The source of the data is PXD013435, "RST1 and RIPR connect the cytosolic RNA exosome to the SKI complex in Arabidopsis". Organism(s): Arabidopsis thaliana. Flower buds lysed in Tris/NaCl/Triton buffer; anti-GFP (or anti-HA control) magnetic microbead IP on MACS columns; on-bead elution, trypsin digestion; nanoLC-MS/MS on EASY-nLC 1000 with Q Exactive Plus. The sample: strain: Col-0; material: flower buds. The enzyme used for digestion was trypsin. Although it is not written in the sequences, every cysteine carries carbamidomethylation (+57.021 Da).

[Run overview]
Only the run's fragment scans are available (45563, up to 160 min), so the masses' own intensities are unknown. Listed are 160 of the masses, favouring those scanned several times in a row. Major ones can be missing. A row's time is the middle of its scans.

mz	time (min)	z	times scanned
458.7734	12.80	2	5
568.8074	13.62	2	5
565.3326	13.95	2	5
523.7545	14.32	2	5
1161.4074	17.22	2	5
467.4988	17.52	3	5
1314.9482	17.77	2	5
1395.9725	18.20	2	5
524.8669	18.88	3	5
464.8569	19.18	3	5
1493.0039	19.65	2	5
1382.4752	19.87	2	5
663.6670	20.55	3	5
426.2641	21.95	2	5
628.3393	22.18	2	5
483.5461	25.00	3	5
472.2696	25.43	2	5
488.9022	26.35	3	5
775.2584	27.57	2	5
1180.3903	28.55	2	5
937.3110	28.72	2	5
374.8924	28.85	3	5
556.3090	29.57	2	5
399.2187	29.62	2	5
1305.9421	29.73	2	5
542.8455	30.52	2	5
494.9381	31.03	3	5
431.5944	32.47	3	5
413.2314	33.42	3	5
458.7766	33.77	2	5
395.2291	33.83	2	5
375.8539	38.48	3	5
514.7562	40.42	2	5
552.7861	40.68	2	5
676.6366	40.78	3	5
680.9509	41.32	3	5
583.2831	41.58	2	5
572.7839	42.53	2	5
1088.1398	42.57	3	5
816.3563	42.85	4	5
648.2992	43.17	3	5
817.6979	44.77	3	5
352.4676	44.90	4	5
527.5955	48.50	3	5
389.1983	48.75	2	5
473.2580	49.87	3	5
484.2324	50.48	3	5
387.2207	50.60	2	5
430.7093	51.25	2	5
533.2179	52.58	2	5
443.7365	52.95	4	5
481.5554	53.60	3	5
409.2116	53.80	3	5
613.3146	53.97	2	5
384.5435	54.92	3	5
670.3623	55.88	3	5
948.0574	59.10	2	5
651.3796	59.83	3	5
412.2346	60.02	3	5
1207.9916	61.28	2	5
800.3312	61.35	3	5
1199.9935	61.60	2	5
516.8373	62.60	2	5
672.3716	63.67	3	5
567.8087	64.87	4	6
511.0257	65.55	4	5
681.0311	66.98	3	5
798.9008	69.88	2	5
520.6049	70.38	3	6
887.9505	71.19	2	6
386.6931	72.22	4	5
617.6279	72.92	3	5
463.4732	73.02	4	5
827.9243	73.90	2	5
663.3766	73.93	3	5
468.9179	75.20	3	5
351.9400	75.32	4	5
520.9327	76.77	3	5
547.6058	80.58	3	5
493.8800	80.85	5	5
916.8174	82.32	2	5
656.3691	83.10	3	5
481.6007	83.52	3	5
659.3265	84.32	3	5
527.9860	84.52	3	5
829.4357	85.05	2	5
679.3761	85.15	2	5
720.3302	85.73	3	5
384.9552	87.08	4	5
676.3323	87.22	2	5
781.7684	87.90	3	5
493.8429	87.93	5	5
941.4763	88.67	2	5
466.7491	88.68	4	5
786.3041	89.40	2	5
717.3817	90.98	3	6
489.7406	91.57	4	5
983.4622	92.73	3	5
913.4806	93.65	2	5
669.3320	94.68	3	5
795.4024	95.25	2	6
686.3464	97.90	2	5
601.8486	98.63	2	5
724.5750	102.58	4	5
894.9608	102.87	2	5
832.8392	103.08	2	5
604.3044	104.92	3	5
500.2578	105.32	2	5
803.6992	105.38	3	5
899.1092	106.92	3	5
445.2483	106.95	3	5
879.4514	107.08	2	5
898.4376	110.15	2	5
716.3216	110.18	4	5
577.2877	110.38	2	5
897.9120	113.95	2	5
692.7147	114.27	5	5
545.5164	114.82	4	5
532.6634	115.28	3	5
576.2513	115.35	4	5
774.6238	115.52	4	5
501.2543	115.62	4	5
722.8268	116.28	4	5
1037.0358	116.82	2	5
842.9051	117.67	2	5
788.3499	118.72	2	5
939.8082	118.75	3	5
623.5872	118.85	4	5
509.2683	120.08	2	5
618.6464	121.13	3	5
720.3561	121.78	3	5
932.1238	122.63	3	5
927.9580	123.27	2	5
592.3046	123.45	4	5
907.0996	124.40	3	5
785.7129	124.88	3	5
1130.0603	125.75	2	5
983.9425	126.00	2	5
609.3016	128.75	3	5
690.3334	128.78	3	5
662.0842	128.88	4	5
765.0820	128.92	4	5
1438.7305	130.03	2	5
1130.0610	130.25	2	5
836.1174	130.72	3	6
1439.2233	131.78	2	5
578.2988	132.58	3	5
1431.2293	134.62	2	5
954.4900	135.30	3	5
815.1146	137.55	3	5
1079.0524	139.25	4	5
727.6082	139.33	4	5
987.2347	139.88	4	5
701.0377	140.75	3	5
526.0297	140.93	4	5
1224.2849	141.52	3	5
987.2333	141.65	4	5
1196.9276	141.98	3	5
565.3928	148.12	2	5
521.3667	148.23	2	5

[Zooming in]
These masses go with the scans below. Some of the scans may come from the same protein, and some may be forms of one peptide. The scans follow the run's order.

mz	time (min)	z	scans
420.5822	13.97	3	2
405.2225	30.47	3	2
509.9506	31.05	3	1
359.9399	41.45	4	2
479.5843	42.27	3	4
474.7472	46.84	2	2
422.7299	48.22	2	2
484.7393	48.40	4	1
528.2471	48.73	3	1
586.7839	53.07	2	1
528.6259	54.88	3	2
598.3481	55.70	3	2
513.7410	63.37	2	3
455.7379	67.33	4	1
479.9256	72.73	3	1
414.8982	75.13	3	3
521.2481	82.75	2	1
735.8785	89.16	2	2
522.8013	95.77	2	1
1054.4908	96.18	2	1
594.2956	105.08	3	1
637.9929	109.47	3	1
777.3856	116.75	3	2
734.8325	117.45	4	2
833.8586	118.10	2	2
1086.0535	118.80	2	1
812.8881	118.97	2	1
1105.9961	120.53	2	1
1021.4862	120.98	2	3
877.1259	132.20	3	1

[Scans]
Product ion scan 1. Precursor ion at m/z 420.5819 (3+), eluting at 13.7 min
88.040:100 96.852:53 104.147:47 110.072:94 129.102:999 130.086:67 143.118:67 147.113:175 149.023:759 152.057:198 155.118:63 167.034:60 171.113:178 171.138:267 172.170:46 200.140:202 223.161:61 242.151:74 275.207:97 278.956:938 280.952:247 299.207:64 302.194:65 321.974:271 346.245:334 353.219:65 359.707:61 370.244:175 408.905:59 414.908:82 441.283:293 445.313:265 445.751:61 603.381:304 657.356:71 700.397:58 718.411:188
Labelled peaks:
147.113	y1
275.207	y2
346.245	y3
445.313	y4
223.161	y4++
603.381	y6
302.194	y6++
718.411	y7
359.707	y7++
445.751	y9++
200.140	b2
299.207	b3
370.244	b4
441.283	b5
657.356	b7
129.102	y1-H2O
130.086	y1-NH3
700.397	y7-H2O
353.219	b4-NH3
414.908	precursor-NH3+++
242.151	AVA internal
Peptide matches:
* KAVAATN[Deamidated]GTVAKK | 0.99
Source protein: Nucleolin 1 (NUCL1, Q9FVQ1)

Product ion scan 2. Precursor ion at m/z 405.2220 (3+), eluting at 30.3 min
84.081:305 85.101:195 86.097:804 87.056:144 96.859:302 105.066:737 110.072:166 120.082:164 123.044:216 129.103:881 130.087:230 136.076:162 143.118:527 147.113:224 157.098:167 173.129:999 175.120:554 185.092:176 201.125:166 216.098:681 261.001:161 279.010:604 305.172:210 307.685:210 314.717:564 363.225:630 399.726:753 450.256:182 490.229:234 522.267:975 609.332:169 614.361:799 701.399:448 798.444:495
Labelled peaks:
147.113	y1
614.361	y5
307.685	y5++
701.399	y6
798.444	y7
399.726	y7++
450.256	y8++
216.098	b2
129.103	y1-H2O
130.087	y1-NH3
84.081	imm. K-NH3
Peptide matches:
* SQVTPSPDRVK | 0.99
Source protein: Gamma carbonic anhydrase-like 2, mitochondrial (GAMMACAL2, Q9SMN1)

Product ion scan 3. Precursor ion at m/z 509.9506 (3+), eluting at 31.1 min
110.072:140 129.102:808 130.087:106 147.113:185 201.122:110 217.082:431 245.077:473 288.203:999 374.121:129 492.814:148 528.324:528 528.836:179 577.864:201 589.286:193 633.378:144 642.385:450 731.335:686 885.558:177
Labelled peaks:
147.113	y1
528.324	y6
885.558	y9
492.814	y10++
577.864	y12++
642.385	y13++
245.077	b2
374.121	b3
129.102	y1-H2O
130.087	y1-NH3
201.122	y2-NH3
633.378	y13-H2O++
217.082	a2
Peptide matches:
* DEEVAVTKKPAAAAK | 0.90
Source protein: Nucleolin 1 (NUCL1, Q9FVQ1)

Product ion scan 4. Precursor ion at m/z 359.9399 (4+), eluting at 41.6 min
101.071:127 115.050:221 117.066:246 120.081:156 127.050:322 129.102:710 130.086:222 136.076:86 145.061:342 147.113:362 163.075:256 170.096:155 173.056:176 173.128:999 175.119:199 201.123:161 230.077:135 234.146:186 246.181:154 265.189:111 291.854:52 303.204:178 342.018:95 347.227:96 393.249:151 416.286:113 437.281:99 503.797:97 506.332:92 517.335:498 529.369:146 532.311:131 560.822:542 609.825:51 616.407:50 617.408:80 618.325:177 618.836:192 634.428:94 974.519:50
Labelled peaks:
147.113	y1
246.181	y2
393.249	y3
506.332	y4
634.428	y5
503.797	y8++
532.311	y9++
560.822	y10++
145.061	b2
129.102	y1-H2O
130.086	y1-NH3
617.408	y5-NH3
437.281	y7-H2O++
609.825	y11-NH3++
127.050	b2-H2O
117.066	a2
230.077	GGD internal
120.081	imm. F
Peptide matches:
* SGGDGGDEKKIFVK | 0.99
Source protein: Nucleolin 1 (NUCL1, Q9FVQ1)

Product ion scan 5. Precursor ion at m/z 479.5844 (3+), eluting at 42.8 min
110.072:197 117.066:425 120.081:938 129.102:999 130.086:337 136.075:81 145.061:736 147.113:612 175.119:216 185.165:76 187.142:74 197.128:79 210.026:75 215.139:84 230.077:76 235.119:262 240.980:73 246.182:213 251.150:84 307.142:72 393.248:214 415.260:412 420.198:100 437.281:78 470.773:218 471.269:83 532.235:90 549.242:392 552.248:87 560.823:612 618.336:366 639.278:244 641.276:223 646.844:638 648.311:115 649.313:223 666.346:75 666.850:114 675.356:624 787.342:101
Same neutral mass as scan 4, in a different charge state. Recurring here: that scan's b2, y1, y2, y3 and y10++.
Labelled peaks:
147.113	y1
246.182	y2
393.248	y3
197.128	y3++
560.823	y10++
618.336	y11++
646.844	y12++
675.356	y13++
145.061	b2
129.102	y1-H2O
130.086	y1-NH3
437.281	y7-H2O++
666.346	y13-H2O++
666.850	y13-NH3++
117.066	a2
230.077	GGD internal
120.081	imm. F
Peptide matches:
* SGGDGGDEKKIFVK | 0.99
Source protein: Nucleolin 1 (NUCL1, Q9FVQ1)
Looks chimeric with: HPGQEVFSGSTCK, 3+, precursor 478.55. Ions: b2 235.119, y2 307.142, b4 420.198, b5 549.242, y5 552.248, y6 639.278, b6 648.311

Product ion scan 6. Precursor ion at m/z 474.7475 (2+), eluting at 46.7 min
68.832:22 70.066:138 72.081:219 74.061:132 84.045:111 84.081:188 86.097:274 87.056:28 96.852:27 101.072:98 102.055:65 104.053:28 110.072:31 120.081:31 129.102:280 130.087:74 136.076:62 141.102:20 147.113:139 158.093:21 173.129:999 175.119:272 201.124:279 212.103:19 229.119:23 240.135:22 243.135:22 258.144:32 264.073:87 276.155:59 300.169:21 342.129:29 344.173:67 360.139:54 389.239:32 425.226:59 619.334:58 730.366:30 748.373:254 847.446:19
Labelled peaks:
147.113	y1
276.155	y2
389.239	y3
619.334	y5
748.373	y6
847.446	y7
201.124	b2
129.102	y1-H2O
130.087	y1-NH3
258.144	y2-H2O
730.366	y6-H2O
74.061	a1
173.129	a2
229.119	VE internal
243.135	EL internal
342.129	ETE-H2O internal
360.139	ETE internal
72.081	imm. V
84.045	imm. E-H2O
84.081	imm. K-NH3
86.097	imm. L/I
102.055	imm. E
Peptide matches:
* TVETELEK | 0.99
Source protein: Hypersensitive-induced response protein 2 (HIR2, Q9CAR7)

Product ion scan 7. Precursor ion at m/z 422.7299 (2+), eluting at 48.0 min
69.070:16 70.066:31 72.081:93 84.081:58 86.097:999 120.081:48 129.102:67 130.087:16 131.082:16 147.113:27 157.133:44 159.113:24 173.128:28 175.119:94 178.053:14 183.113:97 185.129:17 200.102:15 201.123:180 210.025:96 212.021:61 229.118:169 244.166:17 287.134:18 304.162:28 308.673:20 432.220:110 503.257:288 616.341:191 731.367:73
Labelled peaks:
175.119	y1
304.162	y2
432.220	y3
503.257	y4
616.341	y5
308.673	y5++
731.367	y6
229.118	b2
287.134	y2-NH3
201.123	a2
157.133	IA-CO internal
185.129	IA internal
200.102	AQ internal
86.097	imm. L/I
Peptide matches:
* LDIAQER | 0.99
Source protein: Nucleolin 1 (NUCL1, Q9FVQ1)

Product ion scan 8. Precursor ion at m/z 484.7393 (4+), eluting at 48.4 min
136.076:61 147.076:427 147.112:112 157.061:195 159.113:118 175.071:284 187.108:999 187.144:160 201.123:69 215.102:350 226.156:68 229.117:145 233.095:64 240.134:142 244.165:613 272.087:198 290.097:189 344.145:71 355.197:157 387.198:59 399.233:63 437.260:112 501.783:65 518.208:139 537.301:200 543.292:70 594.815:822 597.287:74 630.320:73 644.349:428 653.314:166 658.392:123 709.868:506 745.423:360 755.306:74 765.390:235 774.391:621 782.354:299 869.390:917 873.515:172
Labelled peaks:
147.112	y1
244.165	y2
658.392	y6
745.423	y7
873.515	y8
437.260	y8++
501.783	y9++
537.301	y10++
594.815	y11++
644.349	y12++
709.868	y13++
774.391	y14++
175.071	b2
290.097	b3
518.208	b5
226.156	y2-H2O
355.197	y3-NH3
765.390	y14-H2O++
157.061	b2-H2O
272.087	b3-H2O
147.076	a2
187.108	DV-CO internal
201.123	VE-CO internal
215.102	DV internal
229.117	VE internal
344.145	DVE internal
Peptide matches:
* SSDVEMVDAEKSSAKQPK | 0.99
Source protein: Nucleolin 1 (NUCL1, Q9FVQ1)

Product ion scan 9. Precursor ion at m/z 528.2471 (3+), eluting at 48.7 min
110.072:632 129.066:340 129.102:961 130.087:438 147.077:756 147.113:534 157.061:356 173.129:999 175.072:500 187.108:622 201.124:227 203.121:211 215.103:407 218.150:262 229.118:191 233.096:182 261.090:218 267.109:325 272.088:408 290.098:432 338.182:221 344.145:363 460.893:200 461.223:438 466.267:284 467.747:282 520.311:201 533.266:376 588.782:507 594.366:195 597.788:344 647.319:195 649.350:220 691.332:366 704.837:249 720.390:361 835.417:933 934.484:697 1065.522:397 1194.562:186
Against scan 8, the neutral mass is about 353.21 Da lighter. The peaks in common include scan 8's b2, b3 and y1. Shifted by that mass, divided by the ion's charge: that scan's y8 to 520.311 (y5 here), y12++ to 467.747 (y9++ here), y13++ to 533.266 (y10++ here), y14++ to 597.788 (y11++ here).
Labelled peaks:
147.113	y1
218.150	y2
520.311	y5
649.350	y6
720.390	y7
835.417	y8
934.484	y9
467.747	y9++
1065.522	y10
533.266	y10++
1194.562	y11
597.788	y11++
647.319	y12++
704.837	y13++
175.072	b2
290.098	b3
129.102	y1-H2O
130.087	y1-NH3
201.124	y2-NH3
588.782	y11-H2O++
157.061	b2-H2O
272.088	b3-H2O
147.077	a2
187.108	DV-CO internal
215.103	DV internal
229.118	VE internal
233.096	EM-CO internal
261.090	EM internal
344.145	DVE internal
Peptide matches:
* SSDVEMVDAEKSSAK | 0.99
Source protein: Nucleolin 1 (NUCL1, Q9FVQ1)

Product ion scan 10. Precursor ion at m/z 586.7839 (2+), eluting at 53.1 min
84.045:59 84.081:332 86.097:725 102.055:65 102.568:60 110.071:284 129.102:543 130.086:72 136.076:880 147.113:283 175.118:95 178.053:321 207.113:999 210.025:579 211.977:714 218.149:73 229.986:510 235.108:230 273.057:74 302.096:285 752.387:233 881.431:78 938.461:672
Labelled peaks:
147.113	y1
218.149	y2
752.387	y7
881.431	y8
938.461	y9
235.108	b2
129.102	y1-H2O
130.086	y1-NH3
207.113	a2
84.045	imm. E-H2O
84.081	imm. K-NH3
102.055	imm. E
136.076	imm. Y
Peptide matches:
* AYGESYNAVAK | 0.99
Source protein: S-adenosyl-L-methionine-dependent tRNA 4-demethylwyosine synthase (TYW1, Q8RXN5)

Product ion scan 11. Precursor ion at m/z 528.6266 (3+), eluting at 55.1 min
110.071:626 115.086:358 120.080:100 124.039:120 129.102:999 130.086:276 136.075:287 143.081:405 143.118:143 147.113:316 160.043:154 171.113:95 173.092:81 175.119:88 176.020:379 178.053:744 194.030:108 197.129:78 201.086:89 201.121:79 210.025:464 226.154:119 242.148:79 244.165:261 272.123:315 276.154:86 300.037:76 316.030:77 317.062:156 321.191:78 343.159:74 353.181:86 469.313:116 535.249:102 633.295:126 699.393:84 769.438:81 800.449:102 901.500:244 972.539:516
Labelled peaks:
147.113	y1
244.165	y2
469.313	y4
800.449	y7
901.500	y8
972.539	y9
143.081	b2
272.123	b3
343.159	b4
129.102	y1-H2O
130.086	y1-NH3
226.154	y2-H2O
115.086	a2
242.148	AVA internal
Peptide matches:
* AAEAVAVATTETPKPK | 0.99
Source protein: Gamma carbonic anhydrase-like 2, mitochondrial (GAMMACAL2, Q9SMN1)

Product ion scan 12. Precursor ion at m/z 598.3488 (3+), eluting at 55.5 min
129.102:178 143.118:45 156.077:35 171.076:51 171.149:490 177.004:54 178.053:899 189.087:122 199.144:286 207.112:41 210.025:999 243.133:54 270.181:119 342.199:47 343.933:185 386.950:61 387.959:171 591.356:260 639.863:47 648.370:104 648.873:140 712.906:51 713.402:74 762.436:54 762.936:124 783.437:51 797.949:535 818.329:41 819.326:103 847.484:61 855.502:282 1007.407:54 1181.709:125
Labelled peaks:
855.502	y7
1181.709	y10
591.356	y10++
648.370	y11++
712.906	y12++
762.436	y13++
797.949	y14++
847.484	y15++
199.144	b2
270.181	b3
639.863	y11-NH3++
171.149	a2
243.133	EI internal
648.873	y11++ iso1
713.402	y12++ iso1
Peptide matches:
* VVAVENPTKPVKEINR | 0.90
Source protein: ABC transporter C family member 10 (ABCC10, Q9LYS2)

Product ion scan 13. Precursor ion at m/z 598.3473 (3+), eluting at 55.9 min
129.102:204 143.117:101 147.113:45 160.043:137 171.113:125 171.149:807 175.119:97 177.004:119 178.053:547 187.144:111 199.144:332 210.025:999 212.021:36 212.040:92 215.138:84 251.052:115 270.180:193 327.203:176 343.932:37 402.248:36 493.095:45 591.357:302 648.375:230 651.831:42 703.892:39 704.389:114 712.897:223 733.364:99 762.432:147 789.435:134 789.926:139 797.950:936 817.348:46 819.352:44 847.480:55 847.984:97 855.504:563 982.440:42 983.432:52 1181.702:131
The same precursor as scan 12 and at about the same time. Recurring here: scan 12's y7, y10, y10++, y11++, y12++, y13++, y14++ and y15++.
Labelled peaks:
175.119	y1
402.248	y3
855.504	y7
1181.702	y10
591.357	y10++
648.375	y11++
712.897	y12++
762.432	y13++
797.950	y14++
847.480	y15++
199.144	b2
270.180	b3
703.892	y12-H2O++
704.389	y12-NH3++
789.435	y14-NH3++
171.149	a2
143.117	VA-CO internal
171.113	VA internal
327.203	PTK internal
847.984	y15++ iso1
Peptide matches:
* VVAVENPTKPVKEINR | 0.99
Source protein: ABC transporter C family member 10 (ABCC10, Q9LYS2)

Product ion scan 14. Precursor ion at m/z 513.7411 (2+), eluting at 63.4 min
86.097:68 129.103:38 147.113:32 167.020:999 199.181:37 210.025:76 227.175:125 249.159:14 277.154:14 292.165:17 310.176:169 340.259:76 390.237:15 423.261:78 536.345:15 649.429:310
Labelled peaks:
147.113	y1
310.176	y2
423.261	y3
129.103	y1-H2O
292.165	y2-H2O
86.097	imm. L/I
Peptide matches:
* MCPTNIYK | 0.65
Source protein: RNA-dependent RNA polymerase (AN1_LOCUS8350, A0A654EUE0), if the peptide is right

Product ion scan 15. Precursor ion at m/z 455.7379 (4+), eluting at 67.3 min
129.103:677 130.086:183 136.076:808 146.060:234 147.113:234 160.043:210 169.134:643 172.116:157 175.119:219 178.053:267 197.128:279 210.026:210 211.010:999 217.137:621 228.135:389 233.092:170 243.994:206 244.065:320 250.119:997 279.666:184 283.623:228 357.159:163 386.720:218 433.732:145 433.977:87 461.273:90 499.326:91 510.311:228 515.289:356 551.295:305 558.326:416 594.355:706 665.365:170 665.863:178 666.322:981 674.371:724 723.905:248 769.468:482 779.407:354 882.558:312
Labelled peaks: no ion series assigned
Peptide matches: no peptide assigned

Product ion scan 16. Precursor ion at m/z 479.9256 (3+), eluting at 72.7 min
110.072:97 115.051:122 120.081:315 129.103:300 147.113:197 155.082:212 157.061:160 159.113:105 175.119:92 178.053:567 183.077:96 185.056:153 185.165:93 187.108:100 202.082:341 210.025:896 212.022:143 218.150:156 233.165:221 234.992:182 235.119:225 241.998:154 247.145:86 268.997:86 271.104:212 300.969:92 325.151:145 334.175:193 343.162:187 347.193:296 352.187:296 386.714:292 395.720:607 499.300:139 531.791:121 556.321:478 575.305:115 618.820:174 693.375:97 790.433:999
Labelled peaks:
175.119	y1
499.300	y5
556.321	y6
693.375	y7
347.193	y7++
790.433	y8
395.720	y8++
202.082	b2
185.056	b2-NH3
271.104	b3-H2O
155.082	GP internal
159.113	SV-CO internal
187.108	SV internal
235.119	PH internal
247.145	VF internal
334.175	SVF internal
110.072	imm. H
120.081	imm. F
Peptide matches:
* SNSVFIPHGPGAVR | 0.90
Source protein: Hypersensitive-induced response protein 2 (HIR2, Q9CAR7)

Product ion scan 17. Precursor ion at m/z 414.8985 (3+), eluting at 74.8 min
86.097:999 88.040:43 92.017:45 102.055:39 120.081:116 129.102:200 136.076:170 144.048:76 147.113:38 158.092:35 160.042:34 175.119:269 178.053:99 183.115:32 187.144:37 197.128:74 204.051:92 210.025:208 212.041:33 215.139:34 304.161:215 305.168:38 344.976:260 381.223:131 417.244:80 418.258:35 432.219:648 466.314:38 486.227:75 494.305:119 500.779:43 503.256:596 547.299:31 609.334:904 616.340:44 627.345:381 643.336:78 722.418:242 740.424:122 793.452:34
Against scan 7, this peptide measures about 398.23 Da heavier. The peaks in common include that scan's y1, y2, y3, y4 and y5. Moved by the same mass: that scan's b2 to 627.345 (b5 here).
Labelled peaks:
175.119	y1
304.161	y2
432.219	y3
503.256	y4
616.340	y5
500.779	y8++
627.345	b5
740.424	b6
158.092	y1-NH3
486.227	y4-NH3
381.223	b3-H2O
494.305	b4-H2O
609.334	b5-H2O
305.168	b5-H2O++
722.418	b6-H2O
793.452	b7-H2O
102.055	a1
215.139	a2
86.097	imm. L/I
88.040	imm. D
Peptide matches:
* EIRLDIAQER | 0.99
Source protein: Nucleolin 1 (NUCL1, Q9FVQ1)

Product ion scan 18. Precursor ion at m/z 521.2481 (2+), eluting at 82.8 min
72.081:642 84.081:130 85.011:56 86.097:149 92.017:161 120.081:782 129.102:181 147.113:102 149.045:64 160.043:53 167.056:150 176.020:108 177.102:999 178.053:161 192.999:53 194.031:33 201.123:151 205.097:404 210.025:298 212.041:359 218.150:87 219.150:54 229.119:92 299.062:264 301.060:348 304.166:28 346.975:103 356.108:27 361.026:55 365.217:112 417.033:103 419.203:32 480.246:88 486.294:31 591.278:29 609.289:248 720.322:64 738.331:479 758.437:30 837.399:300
Labelled peaks:
147.113	y1
218.150	y2
365.217	y3
480.246	y4
609.289	y5
738.331	y6
837.399	y7
419.203	y7++
205.097	b2
304.166	b3
129.102	y1-H2O
201.123	y2-NH3
591.278	y5-H2O
720.322	y6-H2O
177.102	a2
229.119	VE internal
72.081	imm. V
84.081	imm. K-NH3
120.081	imm. F
Peptide matches:
* GFVEEDFAK | 0.99
Source protein: Serine hydroxymethyltransferase 1, mitochondrial (SHM1, Q9SZJ5)

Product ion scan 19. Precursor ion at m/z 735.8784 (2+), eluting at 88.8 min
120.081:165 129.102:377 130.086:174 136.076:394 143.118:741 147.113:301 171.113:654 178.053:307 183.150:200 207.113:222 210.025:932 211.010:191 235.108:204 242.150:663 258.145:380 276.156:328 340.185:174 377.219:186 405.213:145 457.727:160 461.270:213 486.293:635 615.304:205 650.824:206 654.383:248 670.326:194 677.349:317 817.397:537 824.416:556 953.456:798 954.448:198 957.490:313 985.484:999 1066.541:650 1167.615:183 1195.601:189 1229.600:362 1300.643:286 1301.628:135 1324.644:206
Labelled peaks:
147.113	y1
276.156	y2
461.270	y4
677.349	y6
824.416	y7
953.456	y8
1066.541	y9
1229.600	y10
615.304	y10++
1300.643	y11
650.824	y11++
171.113	b2
242.150	b3
405.213	b4
1195.601	b11
1324.644	b12
129.102	y1-H2O
130.086	y1-NH3
258.145	y2-H2O
143.118	a2
377.219	a4
207.113	AY-CO internal
235.108	AY internal
120.081	imm. F
136.076	imm. Y
Peptide matches:
* GIAYLEFSEGKEK | 0.99
Source protein: Nucleolin 1 (NUCL1, Q9FVQ1)

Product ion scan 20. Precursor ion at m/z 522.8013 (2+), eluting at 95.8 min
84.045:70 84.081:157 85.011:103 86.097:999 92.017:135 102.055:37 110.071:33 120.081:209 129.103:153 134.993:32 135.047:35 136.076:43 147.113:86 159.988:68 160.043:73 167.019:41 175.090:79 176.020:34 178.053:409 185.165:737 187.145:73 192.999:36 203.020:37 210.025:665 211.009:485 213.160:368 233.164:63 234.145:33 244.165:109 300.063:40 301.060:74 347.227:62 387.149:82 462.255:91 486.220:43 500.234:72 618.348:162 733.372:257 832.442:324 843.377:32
Labelled peaks:
147.113	y1
234.145	y2
347.227	y3
462.255	y4
618.348	y6
733.372	y7
832.442	y8
213.160	b2
129.103	y1-H2O
185.165	a2
387.149	DGVD internal
84.081	imm. K-NH3
86.097	imm. L/I
Peptide matches:
* IVVDGVDISK | 0.99
Source protein: ABC transporter C family member 10 (ABCC10, Q9LYS2)

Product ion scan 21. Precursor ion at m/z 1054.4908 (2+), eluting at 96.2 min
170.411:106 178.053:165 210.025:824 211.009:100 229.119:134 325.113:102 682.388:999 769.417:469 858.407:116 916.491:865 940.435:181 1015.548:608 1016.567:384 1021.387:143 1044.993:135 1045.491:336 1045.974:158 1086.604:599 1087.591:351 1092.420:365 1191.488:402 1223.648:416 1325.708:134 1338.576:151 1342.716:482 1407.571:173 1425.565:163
Labelled peaks:
682.388	y6
769.417	y7
916.491	y8
1015.548	y9
1086.604	y10
1223.648	y11
858.407	y15++
229.119	b2
1021.387	b8
1092.420	b9
1191.488	b10
1338.576	b11
1425.565	b12
1407.571	b12-H2O
1044.993	precursor-H2O++
1045.491	precursor-NH3++
Peptide matches:
* EVYACCTHAVFSPPAIER via the M+1 peak | 0.90
Source protein: Ribose-phosphate pyrophosphokinase 2, chloroplastic (PRS2, Q42583) (or a close relative)

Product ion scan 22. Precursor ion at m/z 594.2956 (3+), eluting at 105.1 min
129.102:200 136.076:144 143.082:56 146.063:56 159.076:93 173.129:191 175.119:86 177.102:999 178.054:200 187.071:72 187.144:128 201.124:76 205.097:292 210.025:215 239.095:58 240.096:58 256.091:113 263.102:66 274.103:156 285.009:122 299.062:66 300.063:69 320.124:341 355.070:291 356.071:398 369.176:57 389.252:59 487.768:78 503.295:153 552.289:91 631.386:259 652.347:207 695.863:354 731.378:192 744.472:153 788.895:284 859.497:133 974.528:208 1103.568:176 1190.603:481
Labelled peaks:
175.119	y1
389.252	y3
503.295	y4
631.386	y5
744.472	y6
859.497	y7
974.528	y8
487.768	y8++
1103.568	y9
552.289	y9++
1190.603	y10
652.347	y11++
695.863	y12++
731.378	y13++
788.895	y14++
205.097	b2
320.124	b3
177.102	a2
159.076	AS internal
173.129	SL-CO internal
187.071	DA internal
201.124	SL internal
256.091	DAS-H2O internal
263.102	FD internal
274.103	DAS internal
Peptide matches:
* GFDASLSEDDIKNTLR | 0.99
Source protein: Nucleolin 1 (NUCL1, Q9FVQ1)

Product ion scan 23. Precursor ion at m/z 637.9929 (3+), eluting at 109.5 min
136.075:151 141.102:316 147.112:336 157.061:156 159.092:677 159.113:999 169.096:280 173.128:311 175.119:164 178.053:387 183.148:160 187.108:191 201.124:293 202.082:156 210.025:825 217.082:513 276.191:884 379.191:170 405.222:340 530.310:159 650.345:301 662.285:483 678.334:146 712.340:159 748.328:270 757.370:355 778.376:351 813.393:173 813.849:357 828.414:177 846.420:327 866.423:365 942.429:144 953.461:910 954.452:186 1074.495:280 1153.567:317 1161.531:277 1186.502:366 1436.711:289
Labelled peaks:
147.112	y1
650.345	y5
866.423	y7
953.461	y8
1153.567	y10
1436.711	y12
169.096	b2
846.420	b8
778.376	y13-H2O++
828.414	b8-H2O
141.102	a2
405.222	PAVH internal
159.092	imm. W
Peptide matches:
* APAVHPWSISSEQDFIK | 0.99
Source protein: Probable glycosyltransferase STELLO1 (STL1, O22943)

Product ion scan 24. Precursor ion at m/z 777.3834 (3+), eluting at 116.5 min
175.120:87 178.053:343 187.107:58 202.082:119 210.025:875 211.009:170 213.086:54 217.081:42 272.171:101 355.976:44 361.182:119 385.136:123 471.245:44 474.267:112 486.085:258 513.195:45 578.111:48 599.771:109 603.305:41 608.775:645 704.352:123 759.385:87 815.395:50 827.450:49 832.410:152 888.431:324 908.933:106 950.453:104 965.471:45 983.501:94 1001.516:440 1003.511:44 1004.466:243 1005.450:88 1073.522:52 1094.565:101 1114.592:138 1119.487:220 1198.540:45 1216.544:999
Labelled peaks:
175.120	y1
361.182	y3
474.267	y4
603.305	y5
704.352	y6
832.410	y7
1004.466	y9
1119.487	y10
1216.544	y11
608.775	y11++
759.385	b7
888.431	b8
1001.516	b9
1114.592	b10
815.395	y7-NH3
1198.540	y11-H2O
599.771	y11-H2O++
983.501	b9-H2O
213.086	PD internal
385.136	PDGD internal
471.245	DLEL internal
513.195	PDGDQ internal
Peptide matches:
* SSLDKDLELLPDGDQTEIGER | 0.99
Source protein: ABC transporter C family member 10 (ABCC10, Q9LYS2)

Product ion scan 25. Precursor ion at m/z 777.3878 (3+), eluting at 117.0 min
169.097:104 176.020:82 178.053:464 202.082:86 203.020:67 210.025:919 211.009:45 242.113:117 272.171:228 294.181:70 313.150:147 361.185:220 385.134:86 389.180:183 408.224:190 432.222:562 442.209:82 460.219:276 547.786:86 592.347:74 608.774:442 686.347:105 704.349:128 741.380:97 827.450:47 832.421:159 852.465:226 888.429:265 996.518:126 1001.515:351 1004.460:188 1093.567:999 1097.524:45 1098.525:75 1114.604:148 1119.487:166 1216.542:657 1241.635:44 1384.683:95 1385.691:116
The same precursor as scan 24 and at about the same time. Recurring here: that scan's b10, y3, y6, y7, y9, y10, y11 and y11++.
Labelled peaks:
361.185	y3
704.349	y6
832.421	y7
1004.460	y9
1119.487	y10
1216.542	y11
608.774	y11++
888.429	b8
1001.515	b9
1114.604	b10
686.347	y6-H2O
741.380	b7-H2O
385.134	PDGD internal
Peptide matches:
* SSLDKDLELLPDGDQTEIGER | 0.90
Source protein: ABC transporter C family member 10 (ABCC10, Q9LYS2)

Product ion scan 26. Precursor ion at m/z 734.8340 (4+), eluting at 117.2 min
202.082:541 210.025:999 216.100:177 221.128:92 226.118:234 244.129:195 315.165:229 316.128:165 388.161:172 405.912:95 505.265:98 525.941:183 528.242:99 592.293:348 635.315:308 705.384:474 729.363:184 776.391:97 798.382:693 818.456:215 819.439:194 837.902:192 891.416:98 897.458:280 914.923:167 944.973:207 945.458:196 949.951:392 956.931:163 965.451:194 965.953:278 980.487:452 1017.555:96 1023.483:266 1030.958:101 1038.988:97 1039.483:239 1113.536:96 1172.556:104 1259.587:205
Labelled peaks: no ion series assigned
Peptide matches: no confident match

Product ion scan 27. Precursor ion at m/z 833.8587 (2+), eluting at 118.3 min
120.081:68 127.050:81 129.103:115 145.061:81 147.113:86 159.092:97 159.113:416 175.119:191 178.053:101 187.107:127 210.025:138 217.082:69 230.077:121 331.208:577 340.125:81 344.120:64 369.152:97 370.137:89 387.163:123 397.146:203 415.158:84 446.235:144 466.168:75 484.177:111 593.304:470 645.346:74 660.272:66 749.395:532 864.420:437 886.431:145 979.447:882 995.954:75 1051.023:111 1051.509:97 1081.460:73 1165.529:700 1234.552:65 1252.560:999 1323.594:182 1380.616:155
Labelled peaks:
147.113	y1
1323.594	y10
230.077	b2
344.120	b3
129.103	y1-H2O
Peptide matches:
* NDNRPEMCNTCKK | 0.45
Source protein: Helicase protein MOM1 (MOM1, Q9M658), if the peptide is right

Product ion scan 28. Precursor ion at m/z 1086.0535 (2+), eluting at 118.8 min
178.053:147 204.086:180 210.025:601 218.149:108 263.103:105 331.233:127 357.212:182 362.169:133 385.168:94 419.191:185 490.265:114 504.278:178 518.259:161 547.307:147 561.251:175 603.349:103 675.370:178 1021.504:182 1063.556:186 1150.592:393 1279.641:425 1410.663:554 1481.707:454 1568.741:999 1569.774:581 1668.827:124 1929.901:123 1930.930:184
Labelled peaks:
218.149	y2
331.233	y3
547.307	y5
675.370	y6
1063.556	y10
1150.592	y11
1279.641	y12
1410.663	y13
1481.707	y14
1568.741	y15
1929.901	y18
357.212	b3
504.278	b4
603.349	b5
1021.504	b9
263.103	DF internal
362.169	DFV internal
490.265	KDFV internal
Peptide matches:
* LKDFVSAMESSSTIQSEIAK | 0.99
Source protein: Serine hydroxymethyltransferase 1, mitochondrial (SHM1, Q9SZJ5)

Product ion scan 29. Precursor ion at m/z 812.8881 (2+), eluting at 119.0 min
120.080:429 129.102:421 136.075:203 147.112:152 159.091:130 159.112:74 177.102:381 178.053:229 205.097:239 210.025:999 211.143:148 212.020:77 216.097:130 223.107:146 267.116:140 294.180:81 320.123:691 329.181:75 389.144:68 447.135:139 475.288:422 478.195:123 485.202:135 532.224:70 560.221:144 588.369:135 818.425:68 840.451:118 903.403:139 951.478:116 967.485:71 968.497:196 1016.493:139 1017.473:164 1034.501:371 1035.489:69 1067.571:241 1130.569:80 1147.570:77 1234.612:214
Against scan 22, this peptide measures about 156.10 Da lighter. Recurring here: that scan's b2 and b3. Moved by the same mass: that scan's y5 to 475.288 (y4 here), y6 to 588.369 (y5 here), y8 to 818.425 (y7 here), y10 to 1034.501 (y9 here).
Labelled peaks:
475.288	y4
588.369	y5
818.425	y7
1034.501	y9
1147.570	y10
1234.612	y11
205.097	b2
320.123	b3
478.195	b5
329.181	y3-H2O
1016.493	y9-H2O
1017.473	y9-NH3
1130.569	y10-NH3
177.102	a2
216.097	NT internal
447.135	SEDD internal
120.080	imm. F
Peptide matches:
* GFDASLSEDDIKNTL | 0.99
Source protein: Nucleolin 1 (NUCL1, Q9FVQ1)

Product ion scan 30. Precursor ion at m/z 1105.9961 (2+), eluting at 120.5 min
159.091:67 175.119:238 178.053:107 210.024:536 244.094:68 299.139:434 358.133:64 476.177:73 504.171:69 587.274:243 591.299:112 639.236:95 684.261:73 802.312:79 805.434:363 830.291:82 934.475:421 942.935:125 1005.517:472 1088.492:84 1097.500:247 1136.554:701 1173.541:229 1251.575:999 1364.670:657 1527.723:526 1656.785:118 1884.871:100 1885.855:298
Labelled peaks:
175.119	y1
591.299	y4
805.434	y6
934.475	y7
1005.517	y8
1136.554	y9
1251.575	y10
1364.670	y11
1527.723	y12
1656.785	y13
1884.871	y16
942.935	y16++
684.261	b6
830.291	b7-NH3
299.139	a2
1097.500	precursor-NH3++
244.094	NE internal
358.133	GGNE internal
Peptide matches:
* YYGGNEYIDMAETLCQKR | 0.99
Source protein: Serine hydroxymethyltransferase 1, mitochondrial (SHM1, Q9SZJ5) (or a close relative)

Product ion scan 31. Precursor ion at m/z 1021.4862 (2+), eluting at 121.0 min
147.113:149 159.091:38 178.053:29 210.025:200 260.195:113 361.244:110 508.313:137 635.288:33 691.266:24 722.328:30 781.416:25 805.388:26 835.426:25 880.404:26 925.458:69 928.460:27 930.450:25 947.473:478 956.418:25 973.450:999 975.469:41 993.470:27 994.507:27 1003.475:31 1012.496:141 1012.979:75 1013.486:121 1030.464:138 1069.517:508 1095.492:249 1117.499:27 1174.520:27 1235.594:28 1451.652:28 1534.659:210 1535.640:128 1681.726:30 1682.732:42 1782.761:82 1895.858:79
Labelled peaks: no ion series assigned
Peptide matches: unknown

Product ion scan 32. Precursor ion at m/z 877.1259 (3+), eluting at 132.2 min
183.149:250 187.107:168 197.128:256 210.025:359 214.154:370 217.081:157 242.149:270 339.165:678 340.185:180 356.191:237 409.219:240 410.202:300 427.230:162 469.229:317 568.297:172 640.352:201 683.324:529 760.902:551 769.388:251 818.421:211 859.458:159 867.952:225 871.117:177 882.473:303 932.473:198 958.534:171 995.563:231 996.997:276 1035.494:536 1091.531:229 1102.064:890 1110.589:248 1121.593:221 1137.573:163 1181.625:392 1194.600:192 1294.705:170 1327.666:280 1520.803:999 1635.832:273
Labelled peaks:
640.352	y5
769.388	y6
882.473	y7
995.563	y8
1110.589	y9
1181.625	y10
1294.705	y11
1520.803	y13
760.902	y13++
1635.832	y14
818.421	y14++
867.952	y15++
932.473	y16++
996.997	y17++
1102.064	y19++
1137.573	y20++
1194.600	y21++
242.149	b2
356.191	b3
427.230	b4
339.165	b3-NH3
409.219	b4-H2O
410.202	b4-NH3
1091.531	b10-H2O
214.154	a2
871.117	precursor-H2O+++
340.185	PLE internal
469.229	PLEE internal
568.297	PLEEV internal
683.324	PLEEVD internal
Peptide matches:
* QLNAPLEEVDPEIADIIEHEKAR | 0.90
Source protein: Serine hydroxymethyltransferase 1, mitochondrial (SHM1, Q9SZJ5)

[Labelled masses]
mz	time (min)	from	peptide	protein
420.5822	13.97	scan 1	KAVAATN[Deamidated]GTVAKK	NUCL1
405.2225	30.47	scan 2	SQVTPSPDRVK	GAMMACAL2
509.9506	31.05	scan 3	DEEVAVTKKPAAAAK	NUCL1
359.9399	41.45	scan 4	SGGDGGDEKKIFVK	NUCL1
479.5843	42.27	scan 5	SGGDGGDEKKIFVK	NUCL1
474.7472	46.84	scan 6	TVETELEK	HIR2
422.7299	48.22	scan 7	LDIAQER	NUCL1
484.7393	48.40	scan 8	SSDVEMVDAEKSSAKQPK	NUCL1
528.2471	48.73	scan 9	SSDVEMVDAEKSSAK	NUCL1
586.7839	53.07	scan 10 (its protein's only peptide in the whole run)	AYGESYNAVAK	TYW1 (rests on one peptide)
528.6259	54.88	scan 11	AAEAVAVATTETPKPK	GAMMACAL2
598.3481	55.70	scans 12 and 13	VVAVENPTKPVKEINR	ABCC10
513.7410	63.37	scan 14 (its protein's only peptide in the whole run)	MCPTNIYK (uncertain)	RNA-dependent RNA polymerase (A0A654EUE0), if the peptide is right (rests on one peptide)
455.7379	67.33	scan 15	unknown	-
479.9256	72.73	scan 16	SNSVFIPHGPGAVR	HIR2
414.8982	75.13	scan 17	EIRLDIAQER	NUCL1
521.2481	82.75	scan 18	GFVEEDFAK	SHM1
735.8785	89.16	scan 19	GIAYLEFSEGKEK	NUCL1
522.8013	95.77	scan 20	IVVDGVDISK	ABCC10
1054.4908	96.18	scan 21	EVYACCTHAVFSPPAIER via the M+1 peak	PRS2 (or a close relative)
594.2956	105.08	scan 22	GFDASLSEDDIKNTLR	NUCL1
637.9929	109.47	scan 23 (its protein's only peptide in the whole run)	APAVHPWSISSEQDFIK	STL1 (rests on one peptide)
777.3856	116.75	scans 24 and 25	SSLDKDLELLPDGDQTEIGER	ABCC10
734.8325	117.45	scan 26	unknown	-
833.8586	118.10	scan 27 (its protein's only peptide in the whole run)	NDNRPEMCNTCKK (only a guess)	MOM1, if the peptide is right (rests on one peptide)
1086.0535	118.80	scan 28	LKDFVSAMESSSTIQSEIAK	SHM1
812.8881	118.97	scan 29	GFDASLSEDDIKNTL	NUCL1
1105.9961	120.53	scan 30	YYGGNEYIDMAETLCQKR	SHM1 (or a close relative)
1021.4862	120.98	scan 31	unknown	-
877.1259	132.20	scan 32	QLNAPLEEVDPEIADIIEHEKAR	SHM1

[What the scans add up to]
- Scans 1, 3, 4, 5, 7, 8, 9, 17, 19, 22 and 29: 10 peptides of Nucleolin 1 (NUCL1, Q9FVQ1). These scans cover residues 106-118, 132-146, 269-286, 366-375, 393-422 and 447-459 of its 557 residues.
- Scans 2 and 11: 2 peptides of Gamma carbonic anhydrase-like 2, mitochondrial (GAMMACAL2, Q9SMN1). These scans cover residues 27-53 of its 256 residues.
- Scans 6 and 16: 2 peptides of Hypersensitive-induced response protein 2 (HIR2, Q9CAR7). These scans cover residues 127-134 and 255-268 of its 286 residues.
- Scans 12, 13, 20, 24 and 25: 3 peptides of ABC transporter C family member 10 (ABCC10, Q9LYS2). These scans cover residues 703-723, 835-850 and 1265-1274 of its 1453 residues.
- Scans 18, 28, 30 and 32: 4 peptides of Serine hydroxymethyltransferase 1, mitochondrial (SHM1, Q9SZJ5). These scans cover residues 50-72, 111-128, 440-448 and 472-491 of its 517 residues. 1 of the peptides could also come from a close relative.